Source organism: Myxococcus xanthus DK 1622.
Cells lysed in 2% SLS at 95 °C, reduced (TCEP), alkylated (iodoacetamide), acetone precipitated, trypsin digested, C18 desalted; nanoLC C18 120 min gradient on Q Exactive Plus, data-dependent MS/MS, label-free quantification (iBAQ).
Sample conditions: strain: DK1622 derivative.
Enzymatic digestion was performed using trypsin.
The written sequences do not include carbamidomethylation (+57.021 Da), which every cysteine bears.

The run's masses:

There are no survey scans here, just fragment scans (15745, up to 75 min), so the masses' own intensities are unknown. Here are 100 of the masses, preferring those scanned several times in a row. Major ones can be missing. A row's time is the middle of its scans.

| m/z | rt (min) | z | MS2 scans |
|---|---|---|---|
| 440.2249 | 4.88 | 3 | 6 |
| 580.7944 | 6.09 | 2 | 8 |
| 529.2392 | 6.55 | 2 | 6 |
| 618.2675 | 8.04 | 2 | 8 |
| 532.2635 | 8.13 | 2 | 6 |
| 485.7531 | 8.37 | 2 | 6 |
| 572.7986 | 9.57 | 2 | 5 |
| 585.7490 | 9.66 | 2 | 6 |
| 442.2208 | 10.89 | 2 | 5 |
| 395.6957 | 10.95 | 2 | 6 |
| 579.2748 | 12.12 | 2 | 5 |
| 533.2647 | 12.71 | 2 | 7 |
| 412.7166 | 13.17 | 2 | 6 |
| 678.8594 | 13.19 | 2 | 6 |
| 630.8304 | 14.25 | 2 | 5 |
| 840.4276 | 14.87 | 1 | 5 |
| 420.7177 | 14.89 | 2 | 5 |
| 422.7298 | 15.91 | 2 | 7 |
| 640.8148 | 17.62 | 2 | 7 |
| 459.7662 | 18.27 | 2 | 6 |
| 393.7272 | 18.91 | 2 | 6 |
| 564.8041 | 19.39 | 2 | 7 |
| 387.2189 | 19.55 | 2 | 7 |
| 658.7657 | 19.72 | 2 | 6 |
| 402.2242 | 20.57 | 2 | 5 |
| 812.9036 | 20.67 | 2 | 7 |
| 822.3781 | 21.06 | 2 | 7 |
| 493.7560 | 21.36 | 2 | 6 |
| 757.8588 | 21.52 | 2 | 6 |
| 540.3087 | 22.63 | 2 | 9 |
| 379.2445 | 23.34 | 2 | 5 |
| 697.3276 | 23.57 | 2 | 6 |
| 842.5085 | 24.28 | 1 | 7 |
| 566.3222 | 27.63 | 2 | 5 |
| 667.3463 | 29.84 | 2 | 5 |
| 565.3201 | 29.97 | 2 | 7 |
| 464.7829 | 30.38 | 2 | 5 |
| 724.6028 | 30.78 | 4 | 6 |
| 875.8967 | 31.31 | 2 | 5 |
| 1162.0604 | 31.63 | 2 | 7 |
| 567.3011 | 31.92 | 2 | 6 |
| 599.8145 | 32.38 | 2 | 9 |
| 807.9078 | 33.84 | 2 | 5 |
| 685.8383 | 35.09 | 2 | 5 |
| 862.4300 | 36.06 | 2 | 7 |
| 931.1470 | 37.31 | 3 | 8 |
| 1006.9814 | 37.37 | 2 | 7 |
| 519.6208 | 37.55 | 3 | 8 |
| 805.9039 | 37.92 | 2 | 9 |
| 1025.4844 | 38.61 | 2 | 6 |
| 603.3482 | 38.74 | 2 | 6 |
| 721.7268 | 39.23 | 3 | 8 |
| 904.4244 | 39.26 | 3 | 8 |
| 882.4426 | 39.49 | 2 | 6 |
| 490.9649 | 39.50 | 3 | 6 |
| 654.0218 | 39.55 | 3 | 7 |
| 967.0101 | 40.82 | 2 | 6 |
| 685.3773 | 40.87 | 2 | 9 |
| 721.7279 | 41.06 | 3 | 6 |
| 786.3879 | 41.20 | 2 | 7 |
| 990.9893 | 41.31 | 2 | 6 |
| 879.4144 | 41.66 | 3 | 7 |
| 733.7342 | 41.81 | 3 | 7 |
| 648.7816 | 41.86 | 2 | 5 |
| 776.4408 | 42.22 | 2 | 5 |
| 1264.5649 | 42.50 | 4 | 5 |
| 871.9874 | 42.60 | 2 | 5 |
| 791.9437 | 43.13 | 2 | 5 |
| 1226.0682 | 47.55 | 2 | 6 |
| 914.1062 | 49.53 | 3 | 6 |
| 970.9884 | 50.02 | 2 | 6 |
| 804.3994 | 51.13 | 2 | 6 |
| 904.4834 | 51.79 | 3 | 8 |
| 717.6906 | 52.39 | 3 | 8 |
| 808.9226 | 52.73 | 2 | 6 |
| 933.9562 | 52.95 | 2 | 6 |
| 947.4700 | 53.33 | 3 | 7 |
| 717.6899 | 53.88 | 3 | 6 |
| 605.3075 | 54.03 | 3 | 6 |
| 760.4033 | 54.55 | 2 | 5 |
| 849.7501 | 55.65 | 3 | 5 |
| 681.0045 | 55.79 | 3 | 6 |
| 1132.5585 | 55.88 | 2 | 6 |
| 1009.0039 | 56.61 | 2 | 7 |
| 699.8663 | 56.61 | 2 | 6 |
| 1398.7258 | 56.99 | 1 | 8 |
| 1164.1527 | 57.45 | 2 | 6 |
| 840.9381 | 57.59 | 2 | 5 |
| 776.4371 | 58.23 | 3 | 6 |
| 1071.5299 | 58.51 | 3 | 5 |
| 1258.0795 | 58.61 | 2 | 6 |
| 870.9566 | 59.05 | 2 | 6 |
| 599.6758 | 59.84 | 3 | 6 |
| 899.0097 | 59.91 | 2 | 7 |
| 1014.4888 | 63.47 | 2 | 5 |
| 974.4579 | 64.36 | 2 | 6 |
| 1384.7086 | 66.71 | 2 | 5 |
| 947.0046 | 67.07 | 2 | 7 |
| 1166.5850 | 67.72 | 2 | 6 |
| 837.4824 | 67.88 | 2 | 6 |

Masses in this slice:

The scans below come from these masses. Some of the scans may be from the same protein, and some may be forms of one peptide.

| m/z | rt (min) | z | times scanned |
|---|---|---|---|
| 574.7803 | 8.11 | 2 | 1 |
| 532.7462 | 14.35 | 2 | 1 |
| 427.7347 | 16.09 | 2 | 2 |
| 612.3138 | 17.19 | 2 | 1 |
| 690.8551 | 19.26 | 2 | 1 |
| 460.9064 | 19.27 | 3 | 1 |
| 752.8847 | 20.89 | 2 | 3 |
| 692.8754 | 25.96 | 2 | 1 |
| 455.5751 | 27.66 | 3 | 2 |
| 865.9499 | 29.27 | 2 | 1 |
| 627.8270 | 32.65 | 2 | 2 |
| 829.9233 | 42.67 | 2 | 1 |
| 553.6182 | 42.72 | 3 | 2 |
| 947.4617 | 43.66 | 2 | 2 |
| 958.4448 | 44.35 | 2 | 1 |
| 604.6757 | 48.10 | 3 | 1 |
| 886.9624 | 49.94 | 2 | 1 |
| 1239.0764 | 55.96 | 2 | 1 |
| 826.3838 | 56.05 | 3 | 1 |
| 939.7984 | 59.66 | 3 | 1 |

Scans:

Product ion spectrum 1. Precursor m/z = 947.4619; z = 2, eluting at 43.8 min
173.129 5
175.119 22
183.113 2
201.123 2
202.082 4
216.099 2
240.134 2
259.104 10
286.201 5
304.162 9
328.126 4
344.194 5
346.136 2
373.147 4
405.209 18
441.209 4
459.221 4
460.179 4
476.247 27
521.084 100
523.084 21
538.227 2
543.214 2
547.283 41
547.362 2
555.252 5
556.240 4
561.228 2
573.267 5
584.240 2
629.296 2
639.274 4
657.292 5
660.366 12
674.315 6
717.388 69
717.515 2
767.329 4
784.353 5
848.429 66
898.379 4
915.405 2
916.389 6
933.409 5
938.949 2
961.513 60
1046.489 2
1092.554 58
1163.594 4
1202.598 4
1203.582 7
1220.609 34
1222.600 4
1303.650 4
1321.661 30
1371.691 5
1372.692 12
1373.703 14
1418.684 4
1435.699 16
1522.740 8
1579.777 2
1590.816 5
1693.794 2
Ranking:
- LSGGGSNTQMLMGLAATER [very strong]
Source protein: Lipoprotein (MXAN_2423, Q1D9N0)
Labelled peaks: y7 (717.388); y8 (848.429); y9 (961.513); y10 (1092.554); y5 (547.283); y11 (1220.609); y12 (1321.661); y4 (476.247); y1 (175.119); y3 (405.209); y13 (1435.699); y6 (660.366); GSN internal (259.104); y2 (304.162); y14 (1522.740); y11-NH3 (1203.582); b10-NH3 (916.389); b8 (674.315); a2 (173.129); b7-H2O (555.252); b7 (573.267); b10 (933.409); b9-H2O (784.353); b6-H2O (441.209); b15 (1418.684); b7-NH3 (556.240); b6 (459.221); y12-H2O (1303.650); SN internal (202.082); y11-H2O (1202.598); y17 (1693.794); b10-H2O (915.405); b11 (1046.489); b2 (201.123); prec-NH3++ (938.949); NT internal (216.099); b2-H2O (183.113); b3-H2O (240.134)

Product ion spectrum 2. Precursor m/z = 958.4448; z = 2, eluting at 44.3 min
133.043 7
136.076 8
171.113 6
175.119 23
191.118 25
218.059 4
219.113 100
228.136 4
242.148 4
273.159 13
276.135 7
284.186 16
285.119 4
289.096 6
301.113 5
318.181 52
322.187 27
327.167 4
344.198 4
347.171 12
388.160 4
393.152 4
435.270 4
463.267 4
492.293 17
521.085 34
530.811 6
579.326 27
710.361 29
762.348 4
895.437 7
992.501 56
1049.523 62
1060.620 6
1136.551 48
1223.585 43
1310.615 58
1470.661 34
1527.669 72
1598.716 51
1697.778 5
Ranking:
- FAVAGCSSSGPGQMSGIFR [very strong]
Source protein: Lipoprotein (MXAN_2423, Q1D9N0)
Labelled peaks: b2 (219.113); y15 (1527.669); y10 (1049.523); y13 (1310.615); y9 (992.501); b3 (318.181); y16 (1598.716); y11 (1136.551); y12 (1223.585); y14 (1470.661); y6 (710.361); y5 (579.326); y2 (322.187); a2 (191.118); y1 (175.119); y4 (492.293); y8 (895.437); Imm-C(cam) (133.043); AGC internal (289.096); AV internal (171.113); y17 (1697.778); GC internal (218.059); AVA internal (242.148); y3 (435.270); VAG internal (228.136)

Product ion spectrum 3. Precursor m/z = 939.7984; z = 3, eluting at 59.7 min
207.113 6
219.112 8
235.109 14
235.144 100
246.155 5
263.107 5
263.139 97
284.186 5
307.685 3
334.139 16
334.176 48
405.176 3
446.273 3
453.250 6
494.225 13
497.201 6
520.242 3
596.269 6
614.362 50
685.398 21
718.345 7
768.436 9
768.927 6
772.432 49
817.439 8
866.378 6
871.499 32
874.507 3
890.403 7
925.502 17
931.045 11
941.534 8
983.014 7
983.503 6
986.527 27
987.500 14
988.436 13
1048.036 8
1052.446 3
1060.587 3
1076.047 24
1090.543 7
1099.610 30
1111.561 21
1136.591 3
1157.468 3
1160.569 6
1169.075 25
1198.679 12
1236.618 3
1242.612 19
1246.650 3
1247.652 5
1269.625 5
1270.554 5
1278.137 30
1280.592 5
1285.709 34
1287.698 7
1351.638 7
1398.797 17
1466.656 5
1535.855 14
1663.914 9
Ranking:
- VYAFDAGEDWGAHLSVLDVSAPATVAR [very strong]
Source protein: Lipoprotein (MXAN_2423, Q1D9N0)
Labelled peaks: a2 (235.144); b2 (263.139); y6 (614.362); y8 (772.432); b3 (334.176); y13 (1285.709); y9 (871.499); y25++ (1278.137); y11 (1099.610); y10 (986.527); y23++ (1169.075); y21++ (1076.047); y7 (685.398); y22++ (1111.561); y24++ (1242.612); y18++ (925.502); y14 (1398.797); AFD internal (334.139); YA internal (235.109); y15 (1535.855); y12 (1198.679); y15++ (768.436); y17 (1663.914); AF internal (219.112); y19++ (983.014); y23-NH3++ (1160.569); YA-CO internal (207.113); b5 (596.269); YAFD internal (497.201); y2 (246.155); y25-NH3++ (1269.625); AFDA internal (405.176); y4 (446.273); y6++ (307.685)

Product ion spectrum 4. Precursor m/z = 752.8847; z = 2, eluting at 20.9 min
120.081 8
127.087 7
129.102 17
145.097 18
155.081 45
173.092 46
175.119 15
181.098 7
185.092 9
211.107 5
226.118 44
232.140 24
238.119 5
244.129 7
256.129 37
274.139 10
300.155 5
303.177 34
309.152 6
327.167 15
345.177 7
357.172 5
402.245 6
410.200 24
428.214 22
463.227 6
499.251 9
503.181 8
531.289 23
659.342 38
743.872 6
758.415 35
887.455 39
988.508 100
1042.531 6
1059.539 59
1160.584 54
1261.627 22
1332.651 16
Ranking:
- ATATTATEVQEVAGR [very strong]
Source protein: Methyl-accepting chemotaxis protein (MXAN_6962, Q1CWZ6)
Labelled peaks: y9 (988.508); y10 (1059.539); y11 (1160.584); b2 (173.092); b2-H2O (155.081); b3-H2O (226.118); y8 (887.455); y6 (659.342); TAT-H2O internal (256.129); y7 (758.415); y3 (303.177); y2 (232.140); y5 (531.289); b5-H2O (428.214); y12 (1261.627); a2 (145.097); b4-H2O (327.167); y1 (175.119); TAT internal (274.139); b6-H2O (499.251); b4 (345.177); b3 (244.129); y4 (402.245); prec-H2O++ (743.872); EVA internal (300.155)

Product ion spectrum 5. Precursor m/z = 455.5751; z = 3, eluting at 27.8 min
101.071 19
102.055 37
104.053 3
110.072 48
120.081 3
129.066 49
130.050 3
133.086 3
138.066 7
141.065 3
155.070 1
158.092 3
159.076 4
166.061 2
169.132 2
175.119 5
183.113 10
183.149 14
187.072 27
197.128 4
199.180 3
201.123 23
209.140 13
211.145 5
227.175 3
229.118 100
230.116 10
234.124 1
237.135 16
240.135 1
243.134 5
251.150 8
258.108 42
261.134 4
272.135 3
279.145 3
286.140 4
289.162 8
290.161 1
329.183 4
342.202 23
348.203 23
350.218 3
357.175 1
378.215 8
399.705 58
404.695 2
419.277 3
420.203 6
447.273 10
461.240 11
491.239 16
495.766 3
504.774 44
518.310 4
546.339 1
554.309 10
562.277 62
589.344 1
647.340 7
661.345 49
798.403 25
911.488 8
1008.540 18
Ranking:
- AGEVPLHVAAMGGR [very strong]
Source protein: Lipoprotein (MXAN_2423, Q1D9N0)
Labelled peaks: EV internal (229.118); y6 (562.277); y8++ (399.705); y7 (661.345); b2 (129.066); Imm-H (110.072); y10++ (504.774); b3 (258.108); Imm-E (102.055); GE internal (187.072); y8 (798.403); PLH internal (348.203); EV-CO internal (201.123); a2 (101.071); y10 (1008.540); y5 (491.239); HV internal (237.135); PL-CO internal (183.149); HV-CO internal (209.140); y11++ (554.309); VPLH internal (447.273); a3 (230.116); y3 (289.162); y9 (911.488); LH internal (251.150); y13++ (647.340); y4 (420.203); y1 (175.119); PL internal (211.145); a4 (329.183); GEV internal (286.140); GE-CO internal (159.076); VP internal (197.128); PLHVA internal (518.310); y1-NH3 (158.092); Imm-M (104.053); y3-NH3 (272.135); LHV internal (350.218); VP-CO internal (169.132); b4 (357.175); PLHVAA internal (589.344)

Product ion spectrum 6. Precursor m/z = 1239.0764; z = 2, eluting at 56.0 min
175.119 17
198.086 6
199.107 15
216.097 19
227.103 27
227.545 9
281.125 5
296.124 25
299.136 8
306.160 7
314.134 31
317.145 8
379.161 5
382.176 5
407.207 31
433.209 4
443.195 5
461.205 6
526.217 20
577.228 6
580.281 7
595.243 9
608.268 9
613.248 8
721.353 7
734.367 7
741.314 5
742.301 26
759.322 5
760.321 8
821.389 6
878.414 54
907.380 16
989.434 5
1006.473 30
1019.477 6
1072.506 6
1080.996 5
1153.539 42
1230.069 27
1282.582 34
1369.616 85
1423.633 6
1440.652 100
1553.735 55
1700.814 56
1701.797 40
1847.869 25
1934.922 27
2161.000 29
Ranking:
- QSTPESFFLASEFQGSNNVTMR [very strong]
Source protein: Lipoprotein (MXAN_2423, Q1D9N0)
Labelled peaks: y13 (1440.652); y12 (1369.616); y15 (1700.814); y14 (1553.735); y8 (878.414); y10 (1153.539); y11 (1282.582); PES internal (314.134); y3 (407.207); y9 (1006.473); y19 (2161.000); PE internal (227.103); prec-H2O++ (1230.069); PES-H2O internal (296.124); y16 (1847.869); b5-NH3 (526.217); b2 (216.097); y1 (175.119); b8-NH3 (907.380); TP internal (199.107); PESFF internal (608.268); b3-H2O (299.136); b3 (317.145); b7-NH3 (760.321); b6-NH3 (613.248); y6 (734.367); y2 (306.160); PESFFL internal (721.353); y13-NH3 (1423.633); PESF internal (461.205); y7 (821.389); b9-H2O (1019.477); b2-H2O (198.086); y19++ (1080.996); SFF internal (382.176); b7-H2O (759.322)

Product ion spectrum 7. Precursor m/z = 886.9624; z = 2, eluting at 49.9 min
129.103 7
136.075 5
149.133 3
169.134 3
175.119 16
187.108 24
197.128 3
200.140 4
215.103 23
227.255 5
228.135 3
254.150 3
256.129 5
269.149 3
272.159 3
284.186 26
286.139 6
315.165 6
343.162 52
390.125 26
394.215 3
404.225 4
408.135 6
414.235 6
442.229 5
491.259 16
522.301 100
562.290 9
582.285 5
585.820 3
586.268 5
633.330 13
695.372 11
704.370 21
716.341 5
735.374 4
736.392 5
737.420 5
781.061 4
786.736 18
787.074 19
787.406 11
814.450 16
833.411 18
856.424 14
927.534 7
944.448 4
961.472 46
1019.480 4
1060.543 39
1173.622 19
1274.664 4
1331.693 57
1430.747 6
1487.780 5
Ranking:
- DVAGVGTLVQEAAASTQR [very strong]
Source protein: Methyl-accepting chemotaxis protein (MXAN_6962, Q1CWZ6)
Labelled peaks: y13 (1331.693); b4 (343.162); y9 (961.472); y10 (1060.543); a2 (187.108); b2 (215.103); y7 (704.370); y11 (1173.622); y8 (833.411); y4 (491.259); y1 (175.119); y6 (633.330); b8-H2O (695.372); y5 (562.290); a4 (315.165); a5 (414.235); y14 (1430.747); b3 (286.139); y15 (1487.780); b5 (442.229); b7-H2O (582.285); y12 (1274.664); y3 (404.225); VQ-CO internal (200.140); y9-NH3 (944.448); GTL-H2O internal (254.150); GTL internal (272.159); VQ internal (228.135)

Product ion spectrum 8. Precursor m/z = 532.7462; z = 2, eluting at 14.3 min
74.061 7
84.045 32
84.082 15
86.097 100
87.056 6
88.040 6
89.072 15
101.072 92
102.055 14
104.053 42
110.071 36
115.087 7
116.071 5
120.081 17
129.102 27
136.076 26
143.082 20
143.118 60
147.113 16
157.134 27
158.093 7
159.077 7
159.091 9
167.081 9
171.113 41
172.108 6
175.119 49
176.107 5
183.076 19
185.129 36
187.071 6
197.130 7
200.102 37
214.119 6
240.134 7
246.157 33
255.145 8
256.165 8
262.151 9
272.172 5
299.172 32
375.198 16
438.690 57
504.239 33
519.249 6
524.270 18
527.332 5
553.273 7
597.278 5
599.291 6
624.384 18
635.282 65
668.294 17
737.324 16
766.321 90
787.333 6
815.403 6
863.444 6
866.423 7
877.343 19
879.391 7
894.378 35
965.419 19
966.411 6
Ranking:
- VAQMMEEAR [very strong]
Source protein: Methyl-accepting chemotaxis protein (MXAN_6962, Q1CWZ6)
Labelled peaks: Imm-Q (101.072); y6 (766.321); y5 (635.282); a2 (143.118); y7-H2O++ (438.690); y1 (175.119); Imm-M (104.053); b2 (171.113); AQ internal (200.102); y7 (894.378); y4 (504.239); y2 (246.157); Imm-E-H2O (84.045); b3 (299.172); y8 (965.419); y3 (375.198); Imm-E (102.055); y1-NH3 (158.093); AQ-CO internal (172.108)

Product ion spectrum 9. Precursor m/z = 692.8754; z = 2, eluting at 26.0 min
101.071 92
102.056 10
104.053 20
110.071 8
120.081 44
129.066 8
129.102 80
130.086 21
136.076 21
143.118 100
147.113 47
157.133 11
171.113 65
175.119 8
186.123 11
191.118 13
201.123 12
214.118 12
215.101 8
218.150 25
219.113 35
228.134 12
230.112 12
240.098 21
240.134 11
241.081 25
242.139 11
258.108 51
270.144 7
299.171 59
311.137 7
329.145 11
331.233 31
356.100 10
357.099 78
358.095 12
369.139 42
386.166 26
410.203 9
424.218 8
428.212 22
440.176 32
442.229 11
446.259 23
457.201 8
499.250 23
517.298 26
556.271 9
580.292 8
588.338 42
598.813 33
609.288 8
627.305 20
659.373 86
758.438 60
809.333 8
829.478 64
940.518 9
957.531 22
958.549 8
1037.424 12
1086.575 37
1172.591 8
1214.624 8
Ranking:
- AVQEQAVAAADLAK [very strong]
Source protein: Methyl-accepting chemotaxis protein (MXAN_6962, Q1CWZ6)
Labelled peaks: a2 (143.118); Imm-Q (101.071); y7 (659.373); y1-H2O (129.102); b2 (171.113); y9 (829.478); y8 (758.438); b3 (299.171); QE internal (258.108); y1 (147.113); y6 (588.338); y11 (1086.575); y12-H2O++ (598.813); y3 (331.233); y5 (517.298); QEQ internal (386.166); y2 (218.150); y4 (446.259); b4 (428.212); y10 (957.531); QE-H2O internal (240.098); y1-NH3 (130.086); b6 (627.305); AAA internal (214.118); QE-CO internal (230.112); VQ internal (228.134); y2-NH3 (201.123); EQA internal (329.145); Imm-E (102.056); b5 (556.271); b4-H2O (410.203); y10-NH3 (940.518); b6-H2O (609.288); y12 (1214.624); QEQA internal (457.201); EQA-H2O internal (311.137)

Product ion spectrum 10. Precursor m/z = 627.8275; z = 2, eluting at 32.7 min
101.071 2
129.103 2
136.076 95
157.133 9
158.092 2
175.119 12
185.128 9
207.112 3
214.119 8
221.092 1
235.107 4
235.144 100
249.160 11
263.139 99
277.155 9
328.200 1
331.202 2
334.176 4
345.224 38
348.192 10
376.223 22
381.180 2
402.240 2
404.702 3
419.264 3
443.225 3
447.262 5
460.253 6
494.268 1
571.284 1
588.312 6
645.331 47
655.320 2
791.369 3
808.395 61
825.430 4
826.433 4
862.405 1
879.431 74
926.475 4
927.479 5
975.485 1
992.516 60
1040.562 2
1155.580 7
Ranking:
- VYLAYGQDGLR [very strong]
Source protein: Lipoprotein (MXAN_2423, Q1D9N0)
Labelled peaks: a2 (235.144); b2 (263.139); Imm-Y (136.076); y8 (879.431); y7 (808.395); y9 (992.516); y6 (645.331); y3 (345.224); b3 (376.223); y1 (175.119); YL-CO internal (249.160); YLA internal (348.192); LA internal (185.128); LA-CO internal (157.133); YL internal (277.155); y10 (1155.580); y4 (460.253); y5 (588.312); b4 (447.262); AY internal (235.107); y7++ (404.702); AY-CO internal (207.112); y7-NH3 (791.369); y4-NH3 (443.225); a4 (419.264); Imm-Q (101.071); y1-NH3 (158.092); y5-NH3 (571.284); y8-NH3 (862.405); y9-NH3 (975.485); YG internal (221.092); y3-NH3 (328.200)

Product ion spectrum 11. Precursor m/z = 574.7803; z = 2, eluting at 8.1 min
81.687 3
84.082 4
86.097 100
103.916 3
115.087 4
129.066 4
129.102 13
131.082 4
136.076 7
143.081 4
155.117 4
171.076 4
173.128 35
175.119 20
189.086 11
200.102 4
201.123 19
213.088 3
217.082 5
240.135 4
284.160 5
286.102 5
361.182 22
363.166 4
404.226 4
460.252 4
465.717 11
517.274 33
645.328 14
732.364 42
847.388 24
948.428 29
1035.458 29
Ranking:
- LSTDSQGVGER [very strong]
Source protein: Methyl-accepting chemotaxis protein (MXAN_6962, Q1CWZ6)
Labelled peaks: Imm-L/I (86.097); y7 (732.364); a2 (173.128); y5 (517.274); y9 (948.428); y10 (1035.458); y8 (847.388); y3 (361.182); y1 (175.119); b2 (201.123); y6 (645.328); y9-H2O++ (465.717); ST internal (189.086); b3-H2O (284.160); TD internal (217.082); ST-H2O internal (171.076); y4 (460.252)

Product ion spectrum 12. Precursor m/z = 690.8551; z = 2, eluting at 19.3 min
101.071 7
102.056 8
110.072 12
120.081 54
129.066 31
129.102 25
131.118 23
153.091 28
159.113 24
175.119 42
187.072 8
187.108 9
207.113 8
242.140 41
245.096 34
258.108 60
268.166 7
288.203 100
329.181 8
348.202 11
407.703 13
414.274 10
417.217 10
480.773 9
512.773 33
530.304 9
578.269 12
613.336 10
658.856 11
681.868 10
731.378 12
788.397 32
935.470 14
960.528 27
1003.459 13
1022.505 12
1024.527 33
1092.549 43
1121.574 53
Compared with scan 5, the neutral mass is about 15.99 Da heavier. Shared peaks include scan 5's b2, b3 and y1. Moved by the same mass, divided by the ion's charge: scan 5's y6 to 578.269, y8++ to 407.703, y10 to 1024.527, y10++ to 512.773.
Ranking:
- AGEVPLHVAAM[+15.9949]GGR [very strong]
Source protein: Lipoprotein (MXAN_2423, Q1D9N0)
Labelled peaks: b3 (258.108); b11 (1092.549); y1 (175.119); y10 (1024.527); y10++ (512.773); b2 (129.066); y8++ (407.703); y6 (578.269); Imm-H (110.072); prec-CH4SO++ (658.856); PLH internal (348.202); y10-CH4SO++ (480.773); Imm-E (102.056); a2 (101.071)

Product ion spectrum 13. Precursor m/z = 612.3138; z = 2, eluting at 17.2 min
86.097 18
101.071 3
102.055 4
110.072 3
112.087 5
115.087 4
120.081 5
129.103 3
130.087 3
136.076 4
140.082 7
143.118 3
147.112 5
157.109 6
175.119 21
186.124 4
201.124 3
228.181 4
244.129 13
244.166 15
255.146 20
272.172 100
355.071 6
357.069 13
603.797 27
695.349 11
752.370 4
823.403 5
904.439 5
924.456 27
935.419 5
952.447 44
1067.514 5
Ranking:
- RYFVEGAEPR [very strong]
Source protein: Lipoprotein (MXAN_2423, Q1D9N0)
Labelled peaks: y2 (272.172); b8 (952.447); prec-NH3++ (603.797); a8 (924.456); y1 (175.119); y2-NH3 (255.146); b5 (695.349); y1-H2O (157.109); y9 (1067.514); b8-NH3 (935.419); y8 (904.439); Imm-F (120.081); b7 (823.403); Imm-R-NH3 (112.087); b6 (752.370); Imm-Y (136.076); Imm-E (102.055)

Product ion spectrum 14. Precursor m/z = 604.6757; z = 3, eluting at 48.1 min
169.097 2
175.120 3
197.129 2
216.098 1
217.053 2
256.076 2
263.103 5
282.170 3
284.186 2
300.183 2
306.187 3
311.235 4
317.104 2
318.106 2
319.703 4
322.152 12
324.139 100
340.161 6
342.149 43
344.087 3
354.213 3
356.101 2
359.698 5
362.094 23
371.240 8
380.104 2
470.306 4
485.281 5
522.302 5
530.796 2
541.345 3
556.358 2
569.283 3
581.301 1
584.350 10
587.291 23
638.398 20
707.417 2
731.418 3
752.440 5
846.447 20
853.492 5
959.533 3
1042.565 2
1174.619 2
Ranking:
- RSGIAVFDITNPAVPVR [very strong]
Source protein: Lipoprotein (MXAN_2423, Q1D9N0)
Labelled peaks: y6 (638.398); b8 (846.447); b6 (584.350); y3 (371.240); y7 (752.440); y8 (853.492); b5 (485.281); y6++ (319.703); y4 (470.306); y1 (175.120); y3-NH3 (354.213); y5 (541.345); b9 (959.533); b7 (731.418); b11 (1174.619); b10-H2O (1042.565); a6 (556.358); b10++ (530.796)

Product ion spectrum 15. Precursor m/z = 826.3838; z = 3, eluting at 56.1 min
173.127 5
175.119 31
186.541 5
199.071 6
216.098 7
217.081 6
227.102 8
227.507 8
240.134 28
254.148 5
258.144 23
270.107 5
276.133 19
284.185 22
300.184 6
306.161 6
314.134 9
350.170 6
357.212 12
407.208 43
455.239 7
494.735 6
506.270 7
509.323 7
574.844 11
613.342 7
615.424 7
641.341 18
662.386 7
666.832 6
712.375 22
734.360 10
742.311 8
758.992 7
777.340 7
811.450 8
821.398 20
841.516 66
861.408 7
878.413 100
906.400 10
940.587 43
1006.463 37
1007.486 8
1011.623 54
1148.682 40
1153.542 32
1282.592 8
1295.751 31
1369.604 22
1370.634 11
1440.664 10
The same neutral mass as scan 6, at another charge and at about the same time. Recurring here: that scan's y6, y7, y8, y9, y10, y11, y12 and y13.
Ranking:
- QSTPESFFLASEFQGSNNVTMR [very strong]
Source protein: Lipoprotein (MXAN_2423, Q1D9N0)
Labelled peaks: y8 (878.413); y3 (407.208); y9 (1006.463); y10 (1153.542); y1 (175.119); y12 (1369.604); y7 (821.398); b8-H2O (906.400); y13 (1440.664); y6 (734.360); PES internal (314.134); y11 (1282.592); y4 (506.270); b7 (777.340); b2 (216.098); y9-H2O++ (494.735); y2 (306.161); b2-NH3 (199.071)
Probably mixed in: ASVVFHAVPELLTLR [z=2] - b3 (258.144); b4 (357.212); b6 (641.341); b7 (712.375); b8 (811.450); y7 (841.516); y8 (940.587); y9 (1011.623); y10 (1148.682); y11 (1295.751)

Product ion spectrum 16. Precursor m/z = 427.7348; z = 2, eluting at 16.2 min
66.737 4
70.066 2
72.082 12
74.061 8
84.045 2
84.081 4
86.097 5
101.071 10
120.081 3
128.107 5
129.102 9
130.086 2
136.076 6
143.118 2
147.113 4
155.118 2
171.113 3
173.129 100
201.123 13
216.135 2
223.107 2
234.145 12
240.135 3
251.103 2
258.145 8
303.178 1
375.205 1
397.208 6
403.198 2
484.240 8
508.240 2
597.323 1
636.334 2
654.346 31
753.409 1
Ranking:
- TVGLSYSK [very strong]
Source protein: Large ribosomal subunit protein bL20 (rplT, Q1D6E1)
Labelled peaks: a2 (173.129); y6 (654.346); b2 (201.123); Imm-V (72.082); y2 (234.145); y1-H2O (129.102); a1 (74.061); b3 (258.145); y4 (484.240); Imm-Y (136.076); y3 (397.208); Imm-L/I (86.097); Imm-K-NH3 (84.081); y1 (147.113); GL internal (171.113); b3-H2O (240.135); GL-CO internal (143.118); y2-H2O (216.135); SY-CO internal (223.107); y6-H2O (636.334); y1-NH3 (130.086); SY internal (251.103); y7 (753.409); y5 (597.323)

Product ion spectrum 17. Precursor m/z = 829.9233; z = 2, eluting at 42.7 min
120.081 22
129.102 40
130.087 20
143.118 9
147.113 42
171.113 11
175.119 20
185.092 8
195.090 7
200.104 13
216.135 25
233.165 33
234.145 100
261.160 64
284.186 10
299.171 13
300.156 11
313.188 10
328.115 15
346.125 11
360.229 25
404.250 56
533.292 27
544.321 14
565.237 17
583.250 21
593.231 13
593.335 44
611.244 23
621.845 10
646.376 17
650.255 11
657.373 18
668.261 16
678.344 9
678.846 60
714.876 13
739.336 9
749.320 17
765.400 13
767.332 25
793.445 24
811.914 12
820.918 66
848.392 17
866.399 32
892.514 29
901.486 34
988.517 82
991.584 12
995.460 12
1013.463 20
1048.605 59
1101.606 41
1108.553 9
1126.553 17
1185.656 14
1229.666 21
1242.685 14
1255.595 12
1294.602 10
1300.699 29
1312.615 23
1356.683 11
Ranking:
- ETDAGHGVVFLEGLSK [very strong]
Source protein: Lipoprotein (MXAN_2423, Q1D9N0)
Labelled peaks: y2 (234.145); prec-H2O++ (820.918); y10 (1048.605); y4 (404.250); y11++ (593.335); y1 (147.113); y1-H2O (129.102); b9 (866.399); y8 (892.514); y5 (533.292); b8 (767.332); y2-H2O (216.135); y7 (793.445); b6 (611.244); b13 (1312.615); Imm-F (120.081); a6 (583.250); b10 (1013.463); y1-NH3 (130.087); y6 (646.376); b9-H2O (848.392); b8-H2O (749.320); b11 (1126.553); b7 (668.261); b3-H2O (328.115); y12 (1242.685); y11 (1185.656); y14++ (714.876); b6-H2O (593.231); y15++ (765.400); y9 (991.584); b12 (1255.595); b10-H2O (995.460); b7-H2O (650.255); b3 (346.125); LEG internal (300.156); GL internal (171.113); b13-H2O (1294.602); y12++ (621.845); GL-CO internal (143.118); a8 (739.336)
Probably mixed in: IFVAQLSGSNVGALQR [z=2] - y1 (175.119); b2 (261.160); b3 (360.229); y5 (544.321); y9 (901.486); y10 (988.517); y11 (1101.606); y12 (1229.666); y13 (1300.699)

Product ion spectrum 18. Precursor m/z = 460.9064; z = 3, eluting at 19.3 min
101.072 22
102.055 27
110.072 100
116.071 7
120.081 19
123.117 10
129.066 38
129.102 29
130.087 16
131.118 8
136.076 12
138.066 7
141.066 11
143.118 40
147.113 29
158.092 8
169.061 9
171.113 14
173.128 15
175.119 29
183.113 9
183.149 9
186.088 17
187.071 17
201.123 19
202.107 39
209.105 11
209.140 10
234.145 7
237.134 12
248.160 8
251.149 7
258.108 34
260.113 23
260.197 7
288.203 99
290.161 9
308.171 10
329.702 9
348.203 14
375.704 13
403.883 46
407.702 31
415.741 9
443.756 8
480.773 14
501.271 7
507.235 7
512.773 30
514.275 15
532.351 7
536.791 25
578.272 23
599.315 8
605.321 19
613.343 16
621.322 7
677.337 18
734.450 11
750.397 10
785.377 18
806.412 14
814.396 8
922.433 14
The same neutral mass as scan 12, at another charge and at about the same time. The peaks in common include scan 12's b2, b3, y1, y6, y8++ and y10++.
Ranking:
- AGEVPLHVAAM[+15.9949]GGR [very strong]
Source protein: Lipoprotein (MXAN_2423, Q1D9N0)
Labelled peaks: Imm-H (110.072); b2 (129.066); b3 (258.108); y8++ (407.702); y10++ (512.773); y1 (175.119); Imm-E (102.055); y6 (578.272); a2 (101.072); y7 (677.337); y7-CH4SO (613.343); y6-CH4SO (514.275); PLH internal (348.203); y10-CH4SO++ (480.773); y8-CH4SO++ (375.704); y8-CH4SO (750.397); HVA internal (308.171); y1-NH3 (158.092); y8 (814.396); y5 (507.235)

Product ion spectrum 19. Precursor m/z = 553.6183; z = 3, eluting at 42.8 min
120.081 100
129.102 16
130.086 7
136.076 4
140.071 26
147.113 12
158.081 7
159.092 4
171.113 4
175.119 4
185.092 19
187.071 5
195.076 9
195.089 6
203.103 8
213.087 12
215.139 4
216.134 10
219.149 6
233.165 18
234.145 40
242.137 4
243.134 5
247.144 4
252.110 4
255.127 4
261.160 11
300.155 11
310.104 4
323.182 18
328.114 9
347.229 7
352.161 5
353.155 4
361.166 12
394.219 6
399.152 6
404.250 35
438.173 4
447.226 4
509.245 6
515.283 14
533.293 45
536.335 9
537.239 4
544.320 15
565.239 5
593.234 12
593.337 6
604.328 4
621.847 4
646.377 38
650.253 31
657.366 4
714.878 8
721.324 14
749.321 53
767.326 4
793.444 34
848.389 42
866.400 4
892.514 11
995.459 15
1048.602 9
The same neutral mass as scan 17, at another charge and at about the same time. Shared peaks include scan 17's y5, y6, y7, y8, y10, y11++, y12++ and y14++.
Ranking:
- ETDAGHGVVFLEGLSK [very strong]
Source protein: Lipoprotein (MXAN_2423, Q1D9N0)
Labelled peaks: Imm-F (120.081); b8-H2O (749.321); y5 (533.293); b9-H2O (848.389); y2 (234.145); y6 (646.377); y4 (404.250); y7 (793.444); b7-H2O (650.253); FL-CO internal (233.165); y1-H2O (129.102); b10-H2O (995.459); y5-H2O (515.283); b2-H2O (213.087); y1 (147.113); b6-H2O (593.234); y8 (892.514); FL internal (261.160); LEG internal (300.155); y2-H2O (216.134); b3-H2O (328.114); y10 (1048.602); a2 (203.103); y14++ (714.878); y3 (347.229); y1-NH3 (130.086); b4-H2O (399.152); GH internal (195.089); y11++ (593.337); VF-CO internal (219.149); DA internal (187.071); LE internal (243.134); VF internal (247.144); LE-CO internal (215.139); y13++ (657.366); GHG internal (252.110); b9 (866.400); GL internal (171.113); FLEG internal (447.226); y12++ (621.847); b8 (767.326)

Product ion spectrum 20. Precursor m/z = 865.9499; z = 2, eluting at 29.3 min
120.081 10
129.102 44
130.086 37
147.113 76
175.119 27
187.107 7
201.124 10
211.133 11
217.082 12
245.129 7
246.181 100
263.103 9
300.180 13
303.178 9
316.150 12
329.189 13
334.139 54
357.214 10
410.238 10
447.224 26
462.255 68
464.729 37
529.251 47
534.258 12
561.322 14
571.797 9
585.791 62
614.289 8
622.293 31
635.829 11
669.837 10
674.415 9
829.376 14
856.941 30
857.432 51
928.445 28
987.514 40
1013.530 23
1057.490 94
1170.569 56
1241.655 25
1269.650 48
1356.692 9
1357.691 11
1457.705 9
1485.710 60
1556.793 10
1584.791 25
Ranking:
- RAGEAEASGVELVSEVK [very strong]
Source protein: Lipoprotein (MXAN_2423, Q1D9N0)
Labelled peaks: y2 (246.181); b11 (1057.490); y1 (147.113); y4 (462.255); b12++ (585.791); b15 (1485.710); b12 (1170.569); prec-NH3++ (857.432); b13 (1269.650); b11++ (529.251); y1-H2O (129.102); y1-NH3 (130.086); b10++ (464.729); prec-H2O++ (856.941); b10 (928.445); b16 (1584.791); a13 (1241.655); y5 (561.322); b9 (829.376); SE internal (217.082); VSE internal (316.150); b14 isotope (1357.691); b14-H2O++ (669.837); y3-H2O (357.214); y16-H2O (1556.793); y6 (674.415); b14 (1356.692); b6 (614.289); VS internal (187.107)

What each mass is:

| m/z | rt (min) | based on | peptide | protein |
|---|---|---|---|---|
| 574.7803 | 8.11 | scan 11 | LSTDSQGVGER | Methyl-accepting chemotaxis protein (Q1CWZ6) |
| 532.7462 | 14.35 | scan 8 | VAQMMEEAR | Methyl-accepting chemotaxis protein (Q1CWZ6) |
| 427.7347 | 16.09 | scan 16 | TVGLSYSK | rplT |
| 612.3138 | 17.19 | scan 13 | RYFVEGAEPR | Lipoprotein (Q1D9N0) |
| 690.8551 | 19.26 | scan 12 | AGEVPLHVAAM[+15.9949]GGR | Lipoprotein (Q1D9N0) |
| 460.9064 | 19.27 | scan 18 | AGEVPLHVAAM[+15.9949]GGR | Lipoprotein (Q1D9N0) |
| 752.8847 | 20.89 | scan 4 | ATATTATEVQEVAGR | Methyl-accepting chemotaxis protein (Q1CWZ6) |
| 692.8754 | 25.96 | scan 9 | AVQEQAVAAADLAK | Methyl-accepting chemotaxis protein (Q1CWZ6) |
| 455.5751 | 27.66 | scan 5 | AGEVPLHVAAMGGR | Lipoprotein (Q1D9N0) |
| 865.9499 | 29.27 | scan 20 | RAGEAEASGVELVSEVK | Lipoprotein (Q1D9N0) |
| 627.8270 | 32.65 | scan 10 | VYLAYGQDGLR | Lipoprotein (Q1D9N0) |
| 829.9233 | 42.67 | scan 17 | ETDAGHGVVFLEGLSK | Lipoprotein (Q1D9N0) |
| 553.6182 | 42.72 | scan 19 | ETDAGHGVVFLEGLSK | Lipoprotein (Q1D9N0) |
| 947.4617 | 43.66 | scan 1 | LSGGGSNTQMLMGLAATER | Lipoprotein (Q1D9N0) |
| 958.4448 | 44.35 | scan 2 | FAVAGCSSSGPGQMSGIFR | Lipoprotein (Q1D9N0) |
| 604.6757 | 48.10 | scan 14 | RSGIAVFDITNPAVPVR | Lipoprotein (Q1D9N0) |
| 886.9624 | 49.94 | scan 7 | DVAGVGTLVQEAAASTQR | Methyl-accepting chemotaxis protein (Q1CWZ6) |
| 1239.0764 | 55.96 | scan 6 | QSTPESFFLASEFQGSNNVTMR | Lipoprotein (Q1D9N0) |
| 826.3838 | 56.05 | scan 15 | QSTPESFFLASEFQGSNNVTMR | Lipoprotein (Q1D9N0) |
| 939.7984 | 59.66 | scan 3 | VYAFDAGEDWGAHLSVLDVSAPATVAR | Lipoprotein (Q1D9N0) |

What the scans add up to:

- Scans 1, 2, 3, 5, 6, 10, 12, 13, 14, 15, 17, 18, 19 and 20: 10 peptides of Lipoprotein (MXAN_2423, Q1D9N0). These scans cover residues 75-134, 155-171, 236-252, 300-323, 367-393, 415-425 and 446-461 of its 487 residues.
- Scans 4, 7, 8, 9 and 11: 5 peptides of Methyl-accepting chemotaxis protein (MXAN_6962, Q1CWZ6). These scans cover residues 168-178, 308-316, 563-576, 598-615 and 766-780 of its 821 residues.